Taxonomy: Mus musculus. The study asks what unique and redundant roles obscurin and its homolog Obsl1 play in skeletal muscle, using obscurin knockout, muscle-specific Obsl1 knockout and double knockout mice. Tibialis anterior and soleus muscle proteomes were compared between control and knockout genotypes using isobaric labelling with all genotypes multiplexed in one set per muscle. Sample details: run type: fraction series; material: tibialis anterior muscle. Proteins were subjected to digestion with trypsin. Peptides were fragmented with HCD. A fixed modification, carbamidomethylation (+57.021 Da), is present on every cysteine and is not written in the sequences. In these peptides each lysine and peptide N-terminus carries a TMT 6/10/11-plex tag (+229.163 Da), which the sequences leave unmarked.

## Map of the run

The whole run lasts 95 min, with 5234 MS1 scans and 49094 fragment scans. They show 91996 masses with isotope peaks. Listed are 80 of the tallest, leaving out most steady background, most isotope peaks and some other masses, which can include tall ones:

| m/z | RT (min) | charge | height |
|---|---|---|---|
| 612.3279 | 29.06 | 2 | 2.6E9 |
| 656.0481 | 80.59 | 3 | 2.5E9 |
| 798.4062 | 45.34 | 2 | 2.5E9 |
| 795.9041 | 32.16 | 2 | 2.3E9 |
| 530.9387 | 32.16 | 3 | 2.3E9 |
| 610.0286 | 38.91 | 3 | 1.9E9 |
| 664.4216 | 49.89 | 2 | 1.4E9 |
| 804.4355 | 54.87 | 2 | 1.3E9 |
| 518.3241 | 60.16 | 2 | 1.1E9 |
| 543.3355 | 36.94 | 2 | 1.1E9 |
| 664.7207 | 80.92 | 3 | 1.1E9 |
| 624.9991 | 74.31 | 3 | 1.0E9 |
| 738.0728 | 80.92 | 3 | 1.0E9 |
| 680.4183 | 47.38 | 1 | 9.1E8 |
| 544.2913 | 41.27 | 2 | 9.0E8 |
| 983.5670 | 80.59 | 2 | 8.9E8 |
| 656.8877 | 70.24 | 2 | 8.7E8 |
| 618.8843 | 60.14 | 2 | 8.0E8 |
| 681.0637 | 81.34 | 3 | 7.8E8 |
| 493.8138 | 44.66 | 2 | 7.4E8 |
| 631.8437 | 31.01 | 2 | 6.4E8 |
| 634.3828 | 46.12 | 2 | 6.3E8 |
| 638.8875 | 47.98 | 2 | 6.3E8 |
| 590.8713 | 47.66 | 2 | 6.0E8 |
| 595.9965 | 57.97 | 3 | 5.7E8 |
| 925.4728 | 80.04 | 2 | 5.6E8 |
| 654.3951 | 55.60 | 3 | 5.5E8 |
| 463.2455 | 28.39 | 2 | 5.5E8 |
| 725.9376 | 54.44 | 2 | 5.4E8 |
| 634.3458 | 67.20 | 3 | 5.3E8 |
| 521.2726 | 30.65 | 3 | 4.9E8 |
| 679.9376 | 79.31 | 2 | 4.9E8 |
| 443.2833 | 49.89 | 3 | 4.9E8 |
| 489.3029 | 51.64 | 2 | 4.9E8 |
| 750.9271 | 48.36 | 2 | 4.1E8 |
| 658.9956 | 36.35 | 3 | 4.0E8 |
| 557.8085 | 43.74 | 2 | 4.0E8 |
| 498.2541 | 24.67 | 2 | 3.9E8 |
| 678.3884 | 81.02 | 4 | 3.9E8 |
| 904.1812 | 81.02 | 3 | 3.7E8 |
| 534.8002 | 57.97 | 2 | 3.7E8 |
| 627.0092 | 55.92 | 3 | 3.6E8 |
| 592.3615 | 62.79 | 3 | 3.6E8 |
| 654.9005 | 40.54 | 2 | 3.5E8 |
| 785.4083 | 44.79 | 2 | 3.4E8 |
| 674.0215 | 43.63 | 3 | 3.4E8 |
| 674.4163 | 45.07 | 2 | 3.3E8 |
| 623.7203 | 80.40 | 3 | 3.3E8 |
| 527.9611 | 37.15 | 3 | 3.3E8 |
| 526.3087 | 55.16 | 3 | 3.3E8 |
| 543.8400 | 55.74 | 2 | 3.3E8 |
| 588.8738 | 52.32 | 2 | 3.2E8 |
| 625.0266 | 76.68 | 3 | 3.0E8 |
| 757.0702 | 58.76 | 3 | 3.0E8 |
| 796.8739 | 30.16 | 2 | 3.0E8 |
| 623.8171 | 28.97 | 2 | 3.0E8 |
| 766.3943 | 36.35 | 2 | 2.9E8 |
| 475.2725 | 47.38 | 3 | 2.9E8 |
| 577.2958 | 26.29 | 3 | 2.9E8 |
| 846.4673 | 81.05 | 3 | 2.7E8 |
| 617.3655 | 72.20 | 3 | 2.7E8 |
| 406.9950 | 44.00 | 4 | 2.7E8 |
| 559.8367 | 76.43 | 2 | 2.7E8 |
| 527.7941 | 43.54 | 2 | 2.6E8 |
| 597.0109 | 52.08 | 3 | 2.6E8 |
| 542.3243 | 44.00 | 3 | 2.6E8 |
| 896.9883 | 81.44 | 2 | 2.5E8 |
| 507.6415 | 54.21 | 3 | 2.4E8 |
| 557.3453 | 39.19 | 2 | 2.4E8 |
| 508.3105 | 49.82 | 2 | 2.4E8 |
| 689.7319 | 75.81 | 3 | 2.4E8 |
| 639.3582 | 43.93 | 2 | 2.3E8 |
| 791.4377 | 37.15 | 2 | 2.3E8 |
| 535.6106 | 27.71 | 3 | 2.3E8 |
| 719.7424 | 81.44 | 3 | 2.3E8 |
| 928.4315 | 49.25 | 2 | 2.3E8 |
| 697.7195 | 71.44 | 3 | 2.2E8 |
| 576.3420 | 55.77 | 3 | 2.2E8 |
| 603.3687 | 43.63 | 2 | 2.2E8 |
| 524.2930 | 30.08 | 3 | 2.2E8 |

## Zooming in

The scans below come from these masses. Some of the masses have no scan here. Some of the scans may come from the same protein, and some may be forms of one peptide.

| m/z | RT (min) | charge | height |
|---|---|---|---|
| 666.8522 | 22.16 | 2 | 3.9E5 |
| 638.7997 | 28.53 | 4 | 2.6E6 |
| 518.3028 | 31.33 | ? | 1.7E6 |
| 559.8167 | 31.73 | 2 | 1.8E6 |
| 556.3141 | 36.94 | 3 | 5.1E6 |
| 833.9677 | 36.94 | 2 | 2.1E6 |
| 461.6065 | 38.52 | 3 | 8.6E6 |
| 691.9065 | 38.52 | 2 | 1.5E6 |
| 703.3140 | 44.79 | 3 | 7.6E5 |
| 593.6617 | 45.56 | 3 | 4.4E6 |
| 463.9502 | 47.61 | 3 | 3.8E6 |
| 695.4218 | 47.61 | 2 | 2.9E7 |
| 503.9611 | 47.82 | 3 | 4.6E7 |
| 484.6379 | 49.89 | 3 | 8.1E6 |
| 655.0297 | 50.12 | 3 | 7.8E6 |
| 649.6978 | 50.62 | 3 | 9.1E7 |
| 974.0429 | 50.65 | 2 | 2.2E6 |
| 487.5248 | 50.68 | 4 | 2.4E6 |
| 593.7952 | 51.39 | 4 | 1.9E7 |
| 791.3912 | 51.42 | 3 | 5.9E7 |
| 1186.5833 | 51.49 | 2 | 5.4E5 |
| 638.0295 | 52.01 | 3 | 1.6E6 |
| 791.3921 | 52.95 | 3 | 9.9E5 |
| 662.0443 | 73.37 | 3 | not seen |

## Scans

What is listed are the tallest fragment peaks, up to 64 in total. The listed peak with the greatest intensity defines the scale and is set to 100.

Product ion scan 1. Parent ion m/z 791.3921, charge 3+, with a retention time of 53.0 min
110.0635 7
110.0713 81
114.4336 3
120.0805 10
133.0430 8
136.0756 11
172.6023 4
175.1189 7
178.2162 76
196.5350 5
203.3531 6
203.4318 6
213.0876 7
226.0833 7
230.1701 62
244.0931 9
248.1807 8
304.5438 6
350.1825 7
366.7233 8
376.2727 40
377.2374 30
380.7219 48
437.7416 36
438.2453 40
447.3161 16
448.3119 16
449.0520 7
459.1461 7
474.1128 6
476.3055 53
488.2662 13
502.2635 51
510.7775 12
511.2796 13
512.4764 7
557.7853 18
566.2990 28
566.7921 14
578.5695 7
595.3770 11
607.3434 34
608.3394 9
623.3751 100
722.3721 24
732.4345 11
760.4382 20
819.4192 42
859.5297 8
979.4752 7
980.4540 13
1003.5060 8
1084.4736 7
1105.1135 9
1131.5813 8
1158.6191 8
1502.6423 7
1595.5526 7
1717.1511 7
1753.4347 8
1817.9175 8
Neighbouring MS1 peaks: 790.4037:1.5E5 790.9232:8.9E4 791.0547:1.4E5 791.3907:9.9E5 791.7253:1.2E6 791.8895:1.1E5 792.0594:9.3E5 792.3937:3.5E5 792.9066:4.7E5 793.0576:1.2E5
Assigned peaks: 376.2727 y1, 447.3161 y2, 607.3434 y3, 722.3721 y4, 819.4192 y5, 377.2374 b1, 476.3055 b2, 623.3751 b3, 760.4382 b4, 380.7219 b4 2+, 437.7416 b5 2+, 1003.5060 b6, 502.2635 b6 2+, 1131.5813 b7, 566.2990 b7 2+, 557.7853 b7-NH3 2+, 448.3119 a2, 595.3770 a3, 732.4345 a4, 213.0876 internal PD, 226.0833 internal NE-H2O, 244.0931 internal NE, 110.0713 immonium H, 120.0805 immonium F, 133.0430 immonium C(cam), 136.0756 immonium Y, 230.1701 intact tag
Top hit: FVFHNEQVYCPDCAK
Conf.: 0.99
Other possibilities: none in contention

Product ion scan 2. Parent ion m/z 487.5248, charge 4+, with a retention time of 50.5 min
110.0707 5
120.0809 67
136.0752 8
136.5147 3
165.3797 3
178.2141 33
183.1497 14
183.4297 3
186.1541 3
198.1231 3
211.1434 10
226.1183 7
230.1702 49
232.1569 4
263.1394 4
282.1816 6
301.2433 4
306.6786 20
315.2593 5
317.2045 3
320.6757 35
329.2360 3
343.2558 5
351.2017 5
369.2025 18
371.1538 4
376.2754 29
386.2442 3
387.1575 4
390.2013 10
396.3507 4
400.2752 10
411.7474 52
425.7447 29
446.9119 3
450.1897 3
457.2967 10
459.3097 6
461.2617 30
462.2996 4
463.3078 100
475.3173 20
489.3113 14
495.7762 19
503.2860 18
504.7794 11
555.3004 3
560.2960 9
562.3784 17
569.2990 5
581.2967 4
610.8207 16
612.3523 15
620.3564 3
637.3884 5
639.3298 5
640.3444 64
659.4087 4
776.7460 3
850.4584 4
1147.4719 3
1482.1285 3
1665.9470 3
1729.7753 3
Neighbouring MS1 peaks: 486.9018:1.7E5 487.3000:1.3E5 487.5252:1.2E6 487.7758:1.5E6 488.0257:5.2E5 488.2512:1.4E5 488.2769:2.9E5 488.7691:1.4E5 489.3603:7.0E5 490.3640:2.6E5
Assigned peaks: 376.2754 y1, 463.3078 y2, 232.1569 y2 2+, 562.3784 y3, 390.2013 b1, 503.2860 b2, 640.3444 b3, 320.6757 b3 2+, 369.2025 b4 2+, 425.7447 b5 2+, 461.2617 b6 2+, 504.7794 b7 2+, 569.2990 b8 2+, 495.7762 b7-H2O 2+, 560.2960 b8-H2O 2+, 610.8207 b9-H2O 2+, 612.3523 a3, 183.1497 internal PL-CO, 211.1434 internal PL, 282.1816 internal PLA, 110.0707 immonium H, 120.0809 immonium F, 230.1702 intact tag
Top hit: CLHPLASETFVSK
Conf.: 0.99
Other possibilities: none in contention

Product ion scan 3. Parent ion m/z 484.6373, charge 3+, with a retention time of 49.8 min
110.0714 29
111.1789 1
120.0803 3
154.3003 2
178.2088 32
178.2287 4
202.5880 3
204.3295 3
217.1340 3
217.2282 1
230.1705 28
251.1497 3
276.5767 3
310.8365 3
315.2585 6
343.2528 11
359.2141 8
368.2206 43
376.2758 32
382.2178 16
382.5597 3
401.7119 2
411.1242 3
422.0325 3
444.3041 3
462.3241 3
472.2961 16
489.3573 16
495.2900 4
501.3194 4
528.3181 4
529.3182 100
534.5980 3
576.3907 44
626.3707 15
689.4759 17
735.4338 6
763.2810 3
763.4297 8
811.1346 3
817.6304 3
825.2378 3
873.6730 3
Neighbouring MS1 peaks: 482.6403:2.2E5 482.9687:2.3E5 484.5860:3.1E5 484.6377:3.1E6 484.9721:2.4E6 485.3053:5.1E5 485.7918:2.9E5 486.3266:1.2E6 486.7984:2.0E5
Assigned peaks: 376.2758 y1, 489.3573 y2, 576.3907 y3, 689.4759 y4, 343.2528 b1, 472.2961 b2, 529.3182 b3, 626.3707 b4, 763.4297 b5, 382.2178 b5 2+, 315.2585 a1, 444.3041 a2, 501.3194 a3, 735.4338 a5, 251.1497 internal HL, 110.0714 immonium H, 230.1705 intact tag
Top hit: LEGPHLSLK
Conf.: 0.99
Other possibilities: none in contention

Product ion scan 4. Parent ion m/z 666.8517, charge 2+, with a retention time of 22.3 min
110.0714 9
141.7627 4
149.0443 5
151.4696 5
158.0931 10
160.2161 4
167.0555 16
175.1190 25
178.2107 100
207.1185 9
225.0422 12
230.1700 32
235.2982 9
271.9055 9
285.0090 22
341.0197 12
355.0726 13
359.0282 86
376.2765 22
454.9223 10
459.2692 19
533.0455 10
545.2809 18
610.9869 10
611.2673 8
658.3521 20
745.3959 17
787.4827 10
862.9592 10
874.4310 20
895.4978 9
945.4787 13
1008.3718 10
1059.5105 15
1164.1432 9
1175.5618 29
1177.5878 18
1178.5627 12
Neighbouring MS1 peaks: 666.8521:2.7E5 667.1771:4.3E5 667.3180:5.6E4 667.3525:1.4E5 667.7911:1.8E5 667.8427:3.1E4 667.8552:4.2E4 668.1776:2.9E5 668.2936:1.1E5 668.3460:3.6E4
Assigned peaks: 175.1190 y1, 459.2692 y4, 545.2809 b3, 658.3521 b4, 745.3959 b5, 874.4310 b6, 945.4787 b7, 1059.5105 b8, 158.0931 y1-NH3, 230.1700 intact tag
Top hit: GEELSEANVR
Conf.: 0.99
Other possibilities: none in contention

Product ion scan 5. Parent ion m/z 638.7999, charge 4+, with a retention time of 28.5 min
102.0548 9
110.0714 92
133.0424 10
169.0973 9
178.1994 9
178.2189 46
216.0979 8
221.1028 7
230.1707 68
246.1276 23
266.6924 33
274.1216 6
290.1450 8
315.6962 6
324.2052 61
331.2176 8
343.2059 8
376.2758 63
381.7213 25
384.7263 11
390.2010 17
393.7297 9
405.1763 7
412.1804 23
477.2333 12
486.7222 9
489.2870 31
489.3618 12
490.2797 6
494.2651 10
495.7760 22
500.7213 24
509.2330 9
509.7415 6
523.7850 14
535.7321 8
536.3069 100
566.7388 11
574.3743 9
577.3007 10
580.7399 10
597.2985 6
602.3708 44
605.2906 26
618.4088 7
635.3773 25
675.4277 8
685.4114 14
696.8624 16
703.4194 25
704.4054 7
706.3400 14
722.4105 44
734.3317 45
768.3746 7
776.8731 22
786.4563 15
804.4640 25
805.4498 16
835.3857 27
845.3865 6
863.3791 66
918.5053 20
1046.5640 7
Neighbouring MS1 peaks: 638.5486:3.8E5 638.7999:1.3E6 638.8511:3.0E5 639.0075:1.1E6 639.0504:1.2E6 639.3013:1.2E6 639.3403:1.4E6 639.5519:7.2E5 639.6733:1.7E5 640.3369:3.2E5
Assigned peaks: 376.2758 y1, 266.6924 y2 2+, 324.2052 y3 2+, 381.7213 y4 2+, 495.7760 y6 2+, 696.8624 y10 2+, 776.8731 y11 2+, 390.2010 b1, 477.2333 b2, 605.2906 b3, 734.3317 b4, 863.3791 b5, 500.7213 b6 2+, 580.7399 b7 2+, 315.6962 y3-NH3 2+, 577.3007 a3, 706.3400 a4, 835.3857 a5, 216.0979 internal SQ, 246.1276 internal CL-CO, 274.1216 internal CL, 102.0548 immonium E, 110.0714 immonium H, 133.0424 immonium C(cam), 230.1707 intact tag
Top hit: CSQEEHCLSSDLDDDRK
Conf.: 0.99
Other possibilities: none in contention
Probable co-eluting peptide: TGTLTTNQM(+15.99)SVCK, charge 3, m/z 639.01; its peaks: 489.2870 b3, 536.3069 y2, 602.3708 b4, 635.3773 y3, 703.4194 b5, 722.4105 y4, 804.4640 b6, 918.5053 b7, 1046.5640 b8

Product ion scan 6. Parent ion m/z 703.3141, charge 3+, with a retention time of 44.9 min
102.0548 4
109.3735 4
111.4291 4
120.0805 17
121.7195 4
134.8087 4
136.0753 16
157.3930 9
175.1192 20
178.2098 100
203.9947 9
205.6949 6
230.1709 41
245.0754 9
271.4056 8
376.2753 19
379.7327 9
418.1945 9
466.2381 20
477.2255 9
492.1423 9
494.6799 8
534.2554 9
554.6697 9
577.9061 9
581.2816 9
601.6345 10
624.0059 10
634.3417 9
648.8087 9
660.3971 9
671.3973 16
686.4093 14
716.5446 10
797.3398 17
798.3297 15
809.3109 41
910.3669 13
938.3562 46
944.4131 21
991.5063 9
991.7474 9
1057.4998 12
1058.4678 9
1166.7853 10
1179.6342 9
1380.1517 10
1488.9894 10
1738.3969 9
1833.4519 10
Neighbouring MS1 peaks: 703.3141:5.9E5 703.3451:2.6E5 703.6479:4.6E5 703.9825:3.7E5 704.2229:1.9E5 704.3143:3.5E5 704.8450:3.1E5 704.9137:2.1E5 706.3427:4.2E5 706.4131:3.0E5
Assigned peaks: 175.1192 y1, 466.2381 y3, 797.3398 y6, 944.4131 y7, 1057.4998 y8, 477.2255 b2, 534.2554 b3, 809.3109 b5, 938.3562 b6, 910.3669 a6, 102.0548 immonium E, 120.0805 immonium F, 136.0753 immonium Y, 230.1709 intact tag
Top hit: CSGCDEIIFSEDYQR
Conf.: 0.99
Other possibilities: none in contention

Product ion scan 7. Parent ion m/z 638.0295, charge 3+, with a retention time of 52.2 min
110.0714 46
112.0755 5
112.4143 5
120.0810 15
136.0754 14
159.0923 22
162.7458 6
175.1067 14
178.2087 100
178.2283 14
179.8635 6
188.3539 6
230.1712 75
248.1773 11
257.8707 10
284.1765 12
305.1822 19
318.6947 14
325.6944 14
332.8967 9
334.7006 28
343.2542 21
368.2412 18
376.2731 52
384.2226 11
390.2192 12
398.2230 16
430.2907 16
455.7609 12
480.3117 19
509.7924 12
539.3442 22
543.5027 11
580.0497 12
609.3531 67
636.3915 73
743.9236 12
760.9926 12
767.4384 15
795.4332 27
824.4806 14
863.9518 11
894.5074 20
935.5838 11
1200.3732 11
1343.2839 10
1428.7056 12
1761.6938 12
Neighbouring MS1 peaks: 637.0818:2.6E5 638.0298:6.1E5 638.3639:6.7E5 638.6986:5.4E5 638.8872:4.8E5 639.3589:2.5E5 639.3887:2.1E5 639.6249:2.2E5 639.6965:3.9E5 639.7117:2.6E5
Assigned peaks: 376.2731 y1, 539.3442 y2, 636.3915 y3, 318.6947 y3 2+, 824.4806 y5, 509.7924 y7 2+, 343.2542 b1, 480.3117 b2, 609.3531 b3, 305.1822 b3 2+, 795.4332 b4, 398.2230 b4 2+, 894.5074 b5, 767.4384 a4, 110.0714 immonium H, 136.0754 immonium Y, 159.0923 immonium W, 230.1712 intact tag
Top hit: IHEWVPPSTPYK
Conf.: 0.99
Other possibilities: none in contention

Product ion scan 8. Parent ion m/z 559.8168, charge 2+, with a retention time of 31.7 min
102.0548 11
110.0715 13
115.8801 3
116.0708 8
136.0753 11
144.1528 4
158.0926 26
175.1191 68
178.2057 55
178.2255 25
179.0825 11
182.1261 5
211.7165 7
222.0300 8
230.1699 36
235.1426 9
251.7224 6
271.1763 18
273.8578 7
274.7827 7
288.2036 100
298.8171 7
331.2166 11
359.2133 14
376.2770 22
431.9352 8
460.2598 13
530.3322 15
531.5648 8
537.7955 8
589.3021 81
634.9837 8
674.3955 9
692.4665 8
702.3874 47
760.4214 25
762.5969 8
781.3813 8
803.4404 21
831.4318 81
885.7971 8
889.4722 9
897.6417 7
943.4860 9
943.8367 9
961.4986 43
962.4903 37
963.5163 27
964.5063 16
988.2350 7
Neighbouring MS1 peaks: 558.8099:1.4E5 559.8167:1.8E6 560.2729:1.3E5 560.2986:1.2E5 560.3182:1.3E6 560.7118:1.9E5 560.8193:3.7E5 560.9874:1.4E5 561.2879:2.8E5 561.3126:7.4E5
Assigned peaks: 175.1191 y1, 288.2036 y2, 530.3322 y4, 760.4214 y6, 359.2133 b1, 460.2598 b2, 589.3021 b3, 702.3874 b4, 831.4318 b5, 158.0926 y1-NH3, 271.1763 y2-NH3, 331.2166 a1, 674.3955 a4, 803.4404 a5, 102.0548 immonium E, 230.1699 intact tag
Top hit: ETELELR
Conf.: 0.99
Other possibilities: none in contention

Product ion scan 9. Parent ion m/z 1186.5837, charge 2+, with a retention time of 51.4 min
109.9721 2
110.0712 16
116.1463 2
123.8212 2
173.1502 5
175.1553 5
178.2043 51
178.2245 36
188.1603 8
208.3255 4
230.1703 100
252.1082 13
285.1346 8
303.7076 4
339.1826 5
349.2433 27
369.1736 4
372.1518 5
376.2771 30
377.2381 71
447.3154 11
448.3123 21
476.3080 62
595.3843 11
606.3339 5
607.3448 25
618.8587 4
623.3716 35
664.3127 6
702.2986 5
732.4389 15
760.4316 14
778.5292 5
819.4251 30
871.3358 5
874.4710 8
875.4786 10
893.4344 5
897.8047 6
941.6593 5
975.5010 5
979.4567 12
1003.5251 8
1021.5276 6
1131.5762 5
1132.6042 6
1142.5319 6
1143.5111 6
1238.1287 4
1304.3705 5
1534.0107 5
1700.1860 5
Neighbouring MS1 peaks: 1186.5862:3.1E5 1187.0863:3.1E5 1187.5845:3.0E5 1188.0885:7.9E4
The same neutral mass as scan 1, in a different charge state, but 2 min earlier. Shared peaks include that scan's b3, b4, b6, b7, y1, y2, y3 and y5.
Assigned peaks: 376.2771 y1, 447.3154 y2, 607.3448 y3, 819.4251 y5, 979.4567 y6, 1142.5319 y7, 377.2381 b1, 476.3080 b2, 623.3716 b3, 760.4316 b4, 874.4710 b5, 1003.5251 b6, 1131.5762 b7, 349.2433 a1, 448.3123 a2, 595.3843 a3, 732.4389 a4, 252.1082 internal HN, 285.1346 internal FH, 372.1518 internal NEQ, 110.0712 immonium H, 230.1703 intact tag
Top hit: FVFHNEQVYCPDCAK
Conf.: 0.99
Other possibilities: none in contention

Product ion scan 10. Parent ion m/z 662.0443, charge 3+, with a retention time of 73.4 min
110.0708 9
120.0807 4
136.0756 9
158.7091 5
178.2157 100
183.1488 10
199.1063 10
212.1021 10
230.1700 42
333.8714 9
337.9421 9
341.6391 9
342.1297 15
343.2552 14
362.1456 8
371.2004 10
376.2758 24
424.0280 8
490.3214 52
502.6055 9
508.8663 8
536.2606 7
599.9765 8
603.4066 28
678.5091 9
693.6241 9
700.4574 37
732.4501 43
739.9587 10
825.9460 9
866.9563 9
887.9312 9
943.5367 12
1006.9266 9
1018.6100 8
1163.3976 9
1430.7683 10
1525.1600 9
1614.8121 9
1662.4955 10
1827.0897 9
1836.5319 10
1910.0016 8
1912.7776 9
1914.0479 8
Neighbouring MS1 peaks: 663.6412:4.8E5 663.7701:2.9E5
Assigned peaks: 376.2758 y1, 700.4574 y4, 343.2552 b1, 490.3214 b2, 603.4066 b3, 732.4501 b4, 943.5367 b6, 342.1297 internal PED, 120.0807 immonium F, 230.1700 intact tag
Top hit: LFLEPNPEDPLNK
Conf.: 0.99
Other possibilities: none in contention

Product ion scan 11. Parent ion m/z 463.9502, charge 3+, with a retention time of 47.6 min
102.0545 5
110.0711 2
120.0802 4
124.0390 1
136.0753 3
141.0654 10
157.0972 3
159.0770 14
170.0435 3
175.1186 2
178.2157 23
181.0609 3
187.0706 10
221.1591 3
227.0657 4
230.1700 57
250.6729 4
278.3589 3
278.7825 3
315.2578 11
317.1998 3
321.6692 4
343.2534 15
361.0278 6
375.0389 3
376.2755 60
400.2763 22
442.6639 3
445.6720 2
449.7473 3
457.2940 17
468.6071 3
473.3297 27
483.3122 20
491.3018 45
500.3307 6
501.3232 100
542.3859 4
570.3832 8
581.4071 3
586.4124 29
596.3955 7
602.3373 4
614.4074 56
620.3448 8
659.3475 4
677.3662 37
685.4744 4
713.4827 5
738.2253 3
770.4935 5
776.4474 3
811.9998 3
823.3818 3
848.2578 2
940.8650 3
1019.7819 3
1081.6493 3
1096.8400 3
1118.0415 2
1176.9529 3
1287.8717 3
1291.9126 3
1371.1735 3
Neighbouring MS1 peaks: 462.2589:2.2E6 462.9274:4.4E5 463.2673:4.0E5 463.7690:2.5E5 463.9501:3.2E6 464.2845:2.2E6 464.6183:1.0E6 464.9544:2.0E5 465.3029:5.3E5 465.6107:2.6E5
Assigned peaks: 376.2755 y1, 491.3018 y2, 620.3448 y3, 677.3662 y4, 343.2534 b1, 400.2763 b2, 501.3232 b3, 614.4074 b4, 713.4827 b5, 770.4935 b6, 602.3373 y3-H2O, 483.3122 b3-H2O, 596.3955 b4-H2O, 315.2578 a1, 473.3297 a3, 586.4124 a4, 141.0654 internal GT-H2O, 157.0972 internal VG, 159.0770 internal GT, 187.0706 internal GE, 102.0545 immonium E, 230.1700 intact tag
Top hit: IGTLVGEDK
Conf.: 0.99
Other possibilities: none in contention

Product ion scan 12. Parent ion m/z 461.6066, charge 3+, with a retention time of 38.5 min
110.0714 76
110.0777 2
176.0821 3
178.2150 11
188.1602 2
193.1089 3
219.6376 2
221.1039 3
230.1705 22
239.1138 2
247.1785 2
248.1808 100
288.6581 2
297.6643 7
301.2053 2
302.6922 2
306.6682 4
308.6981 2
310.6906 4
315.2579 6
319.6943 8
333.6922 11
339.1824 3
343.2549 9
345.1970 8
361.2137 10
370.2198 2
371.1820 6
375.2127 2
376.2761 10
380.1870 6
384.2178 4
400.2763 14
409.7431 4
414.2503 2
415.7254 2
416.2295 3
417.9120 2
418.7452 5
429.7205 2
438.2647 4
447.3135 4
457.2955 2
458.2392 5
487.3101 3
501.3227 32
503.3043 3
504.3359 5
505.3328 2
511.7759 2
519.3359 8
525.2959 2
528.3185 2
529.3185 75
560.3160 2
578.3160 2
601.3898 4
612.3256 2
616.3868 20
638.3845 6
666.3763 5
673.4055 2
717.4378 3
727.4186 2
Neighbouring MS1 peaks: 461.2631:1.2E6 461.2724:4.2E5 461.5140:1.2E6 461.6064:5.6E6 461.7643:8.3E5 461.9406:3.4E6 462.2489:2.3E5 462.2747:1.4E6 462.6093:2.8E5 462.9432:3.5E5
Assigned peaks: 503.3043 y4, 616.3868 y5, 308.6981 y5 2+, 717.4378 y6, 409.7431 y7 2+, 666.3763 b4, 333.6922 b4 2+, 384.2178 b5 2+, 375.2127 b5-H2O 2+, 638.3845 a4, 110.0714 immonium H, 230.1705 intact tag
Top hit: HPTTTIRATR
Conf.: 0.85
Other possibilities: none in contention

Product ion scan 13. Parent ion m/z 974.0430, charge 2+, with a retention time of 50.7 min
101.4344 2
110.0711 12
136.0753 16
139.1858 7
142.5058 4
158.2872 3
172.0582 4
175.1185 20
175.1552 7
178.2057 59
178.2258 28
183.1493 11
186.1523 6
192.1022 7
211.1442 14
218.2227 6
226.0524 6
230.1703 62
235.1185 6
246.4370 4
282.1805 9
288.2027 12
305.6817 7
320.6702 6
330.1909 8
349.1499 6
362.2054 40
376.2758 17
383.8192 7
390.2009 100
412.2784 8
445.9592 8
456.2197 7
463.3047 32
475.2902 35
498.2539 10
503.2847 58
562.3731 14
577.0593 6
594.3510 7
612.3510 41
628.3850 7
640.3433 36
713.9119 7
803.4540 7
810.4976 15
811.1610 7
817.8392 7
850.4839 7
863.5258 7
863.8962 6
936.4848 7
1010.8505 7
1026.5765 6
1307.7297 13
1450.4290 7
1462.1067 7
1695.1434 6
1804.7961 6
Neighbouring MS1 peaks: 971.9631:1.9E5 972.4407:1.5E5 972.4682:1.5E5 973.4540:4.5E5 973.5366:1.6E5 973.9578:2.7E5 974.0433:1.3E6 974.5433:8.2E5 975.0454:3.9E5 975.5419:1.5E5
The same neutral mass as scan 2, in a different charge state and at about the same time. Recurring here: scan 2's b1, b2, b3, y1, y2 and y3.
Assigned peaks: 376.2758 y1, 463.3047 y2, 562.3731 y3, 810.4976 y5, 1026.5765 y7, 1307.7297 y10, 390.2009 b1, 503.2847 b2, 640.3433 b3, 850.4839 b5, 713.9119 y11-H2O 2+, 362.2054 a1, 475.2902 a2, 612.3510 a3, 183.1493 internal PL-CO, 211.1442 internal PL, 235.1185 internal HP, 282.1805 internal PLA, 498.2539 internal PLASE, 110.0711 immonium H, 230.1703 intact tag
Top hit: CLHPLASETFVSK
Conf.: 0.99
Other possibilities: none in contention

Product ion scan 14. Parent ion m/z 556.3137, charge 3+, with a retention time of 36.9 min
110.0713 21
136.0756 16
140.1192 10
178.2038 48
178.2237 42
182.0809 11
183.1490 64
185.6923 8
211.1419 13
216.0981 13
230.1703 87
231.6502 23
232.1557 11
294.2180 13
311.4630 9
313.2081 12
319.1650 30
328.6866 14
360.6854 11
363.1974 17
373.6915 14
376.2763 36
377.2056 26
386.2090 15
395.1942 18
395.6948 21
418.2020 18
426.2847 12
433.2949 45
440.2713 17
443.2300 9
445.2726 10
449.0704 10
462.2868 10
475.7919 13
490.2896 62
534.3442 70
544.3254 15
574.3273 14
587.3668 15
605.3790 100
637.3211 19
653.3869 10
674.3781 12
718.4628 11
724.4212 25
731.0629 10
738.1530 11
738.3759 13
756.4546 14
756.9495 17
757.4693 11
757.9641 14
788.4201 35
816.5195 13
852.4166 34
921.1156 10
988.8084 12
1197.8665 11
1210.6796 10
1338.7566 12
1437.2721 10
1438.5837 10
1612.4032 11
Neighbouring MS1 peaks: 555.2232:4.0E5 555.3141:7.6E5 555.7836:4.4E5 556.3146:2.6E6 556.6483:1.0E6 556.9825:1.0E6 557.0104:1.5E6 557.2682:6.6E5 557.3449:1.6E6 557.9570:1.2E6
Assigned peaks: 376.2763 y1, 433.2949 y2, 534.3442 y3, 605.3790 y4, 718.4628 y5, 377.2056 b1, 490.2896 b2, 637.3211 b3, 738.3759 b4, 852.4166 b5, 587.3668 y4-H2O, 674.3781 b4-CH4SO, 788.4201 b5-CH4SO, 462.2868 a2, 230.1703 intact tag
Top hit: M(+15.99)IM(+15.99)TNPIATGK
Conf.: 0.99
Other possibilities: none in contention

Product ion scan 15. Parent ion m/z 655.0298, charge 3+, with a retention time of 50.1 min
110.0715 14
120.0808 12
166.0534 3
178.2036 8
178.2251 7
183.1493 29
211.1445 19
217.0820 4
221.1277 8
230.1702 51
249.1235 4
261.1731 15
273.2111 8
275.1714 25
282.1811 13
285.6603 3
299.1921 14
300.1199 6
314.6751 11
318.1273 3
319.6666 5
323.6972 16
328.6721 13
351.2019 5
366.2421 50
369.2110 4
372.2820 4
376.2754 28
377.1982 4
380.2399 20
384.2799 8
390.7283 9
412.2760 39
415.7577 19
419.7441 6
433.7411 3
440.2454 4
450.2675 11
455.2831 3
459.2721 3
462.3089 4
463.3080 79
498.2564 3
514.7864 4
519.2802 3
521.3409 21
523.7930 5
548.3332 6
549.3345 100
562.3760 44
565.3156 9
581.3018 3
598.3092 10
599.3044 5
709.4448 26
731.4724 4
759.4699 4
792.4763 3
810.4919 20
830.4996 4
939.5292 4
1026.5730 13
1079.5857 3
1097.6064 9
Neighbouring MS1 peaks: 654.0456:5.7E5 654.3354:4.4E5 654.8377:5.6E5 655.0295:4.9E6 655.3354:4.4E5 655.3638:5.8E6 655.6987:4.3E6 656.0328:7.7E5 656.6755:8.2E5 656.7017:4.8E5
Against scan 13, this peptide measures about 16.00 Da heavier. The peaks in common include scan 13's y1, y2, y3, y5 and y7.
Assigned peaks: 376.2754 y1, 463.3080 y2, 562.3760 y3, 709.4448 y4, 810.4919 y5, 939.5292 y6, 1026.5730 y7, 1097.6064 y8, 328.6721 b3 2+, 377.1982 b4 2+, 433.7411 b5 2+, 792.4763 y5-H2O, 1079.5857 y8-H2O, 319.6666 b3-H2O 2+, 282.1811 internal PLA, 300.1199 internal SET-H2O, 318.1273 internal SET, 369.2110 internal PLAS, 498.2564 internal PLASE, 599.3044 internal PLASET, 110.0715 immonium H, 120.0808 immonium F, 230.1702 intact tag
Top hit: CLH(+15.99)PLASETFVSK
Conf.: 0.50
Other possibilities: CLHP(+15.99)LASETFVSK (confidence 0.05)

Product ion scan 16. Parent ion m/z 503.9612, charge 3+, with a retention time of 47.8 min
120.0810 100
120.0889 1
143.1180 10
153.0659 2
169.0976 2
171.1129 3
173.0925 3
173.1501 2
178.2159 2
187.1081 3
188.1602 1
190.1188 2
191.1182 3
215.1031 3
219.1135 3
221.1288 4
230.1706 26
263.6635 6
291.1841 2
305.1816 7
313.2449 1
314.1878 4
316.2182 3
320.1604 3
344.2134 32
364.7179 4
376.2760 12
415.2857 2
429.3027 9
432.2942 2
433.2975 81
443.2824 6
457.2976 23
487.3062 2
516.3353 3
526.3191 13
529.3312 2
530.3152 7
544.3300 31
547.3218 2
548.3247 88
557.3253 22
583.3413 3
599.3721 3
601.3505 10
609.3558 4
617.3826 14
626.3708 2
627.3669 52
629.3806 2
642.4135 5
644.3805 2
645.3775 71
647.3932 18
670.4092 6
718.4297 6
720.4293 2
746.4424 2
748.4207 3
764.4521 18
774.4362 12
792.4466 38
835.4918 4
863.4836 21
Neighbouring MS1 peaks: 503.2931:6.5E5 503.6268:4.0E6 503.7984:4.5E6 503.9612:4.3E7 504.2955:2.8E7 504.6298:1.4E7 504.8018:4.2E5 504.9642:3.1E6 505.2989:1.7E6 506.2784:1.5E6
Assigned peaks: 376.2760 y1, 433.2975 y2, 548.3247 y3, 647.3932 y4, 718.4297 y5, 344.2134 b1, 457.2976 b2, 544.3300 b3, 645.3775 b4, 792.4466 b5, 863.4836 b6, 415.2857 y2-H2O, 530.3152 y3-H2O, 629.3806 y4-H2O, 526.3191 b3-H2O, 627.3669 b4-H2O, 774.4362 b5-H2O, 316.2182 a1, 429.3027 a2, 516.3353 a3, 617.3826 a4, 764.4521 a5, 835.4918 a6, 143.1180 internal AV-CO, 171.1129 internal AV, 187.1081 internal VD-CO, 191.1182 internal FA-CO, 215.1031 internal VD, 219.1135 internal FA, 320.1604 internal TFA, 120.0810 immonium F, 230.1706 intact tag
Top hit: NLSTFAVDGK
Conf.: 0.99
Other possibilities: none in contention

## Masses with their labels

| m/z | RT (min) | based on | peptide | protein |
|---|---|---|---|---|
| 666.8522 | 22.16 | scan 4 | GEELSEANVR | Dctn1 |
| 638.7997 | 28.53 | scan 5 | CSQEEHCLSSDLDDDRK | Lmcd1 |
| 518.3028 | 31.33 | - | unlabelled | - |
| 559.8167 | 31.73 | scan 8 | ETELELR | Dctn1 (or a close relative) |
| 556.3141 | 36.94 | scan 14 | M(+15.99)IM(+15.99)TNPIATGK | Lmcd1 |
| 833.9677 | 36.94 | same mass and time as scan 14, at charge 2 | M(+15.99)IM(+15.99)TNPIATGK | Lmcd1 |
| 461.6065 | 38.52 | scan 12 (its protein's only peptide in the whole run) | HPTTTIRATR | Fndc1 (rests on one peptide) |
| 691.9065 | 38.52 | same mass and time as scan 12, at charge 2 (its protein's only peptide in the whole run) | HPTTTIRATR | Fndc1 (rests on one peptide) |
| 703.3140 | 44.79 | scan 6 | CSGCDEIIFSEDYQR | Lmcd1 |
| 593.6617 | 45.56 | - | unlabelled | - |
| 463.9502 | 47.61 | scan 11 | IGTLVGEDK | Ndufa12 |
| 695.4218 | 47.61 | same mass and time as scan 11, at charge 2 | IGTLVGEDK | Ndufa12 |
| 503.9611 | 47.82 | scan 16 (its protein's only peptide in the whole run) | NLSTFAVDGK | Gatd3 (rests on one peptide) |
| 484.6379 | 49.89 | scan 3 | LEGPHLSLK | Ahnak |
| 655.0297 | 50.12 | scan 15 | CLH(+15.99)PLASETFVSK (uncertain) | Fhl1, if the peptide is right |
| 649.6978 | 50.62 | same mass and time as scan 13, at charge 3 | CLHPLASETFVSK | Fhl1 |
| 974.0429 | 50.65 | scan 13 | CLHPLASETFVSK | Fhl1 |
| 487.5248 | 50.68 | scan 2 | CLHPLASETFVSK | Fhl1 |
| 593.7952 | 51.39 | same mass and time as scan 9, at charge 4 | FVFHNEQVYCPDCAK | Fhl1 |
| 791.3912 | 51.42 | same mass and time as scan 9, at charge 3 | FVFHNEQVYCPDCAK | Fhl1 |
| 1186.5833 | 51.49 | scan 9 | FVFHNEQVYCPDCAK | Fhl1 |
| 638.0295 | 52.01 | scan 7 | IHEWVPPSTPYK | Ndufa12 |
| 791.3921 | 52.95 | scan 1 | FVFHNEQVYCPDCAK | Fhl1 |
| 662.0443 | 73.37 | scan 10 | LFLEPNPEDPLNK | Ube2m |

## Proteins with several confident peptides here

- Scans 1, 2, 9 and 13: 2 peptides of Four and a half LIM domains protein 1 (Fhl1, P97447). These scans cover residues 71-83 and 264-278 of its 280 residues. Scan 15 may belong here too.
- Scans 4 and 8: 2 peptides of Dynactin subunit 1 (Dctn1, O08788). These scans cover residues 480-486 and 963-972 of its 1281 residues. 1 of the peptides could also come from a close relative.
- Scans 5, 6 and 14: 3 peptides of LIM and cysteine-rich domains protein 1 (Lmcd1, Q8VEE1). These scans cover residues 52-68, 99-109 and 308-322 of its 365 residues.
- Scans 7 and 11: 2 peptides of NADH dehydrogenase [ubiquinone] 1 alpha subcomplex subunit 12 (Ndufa12, Q7TMF3). These scans cover residues 35-43 and 134-145 of its 145 residues.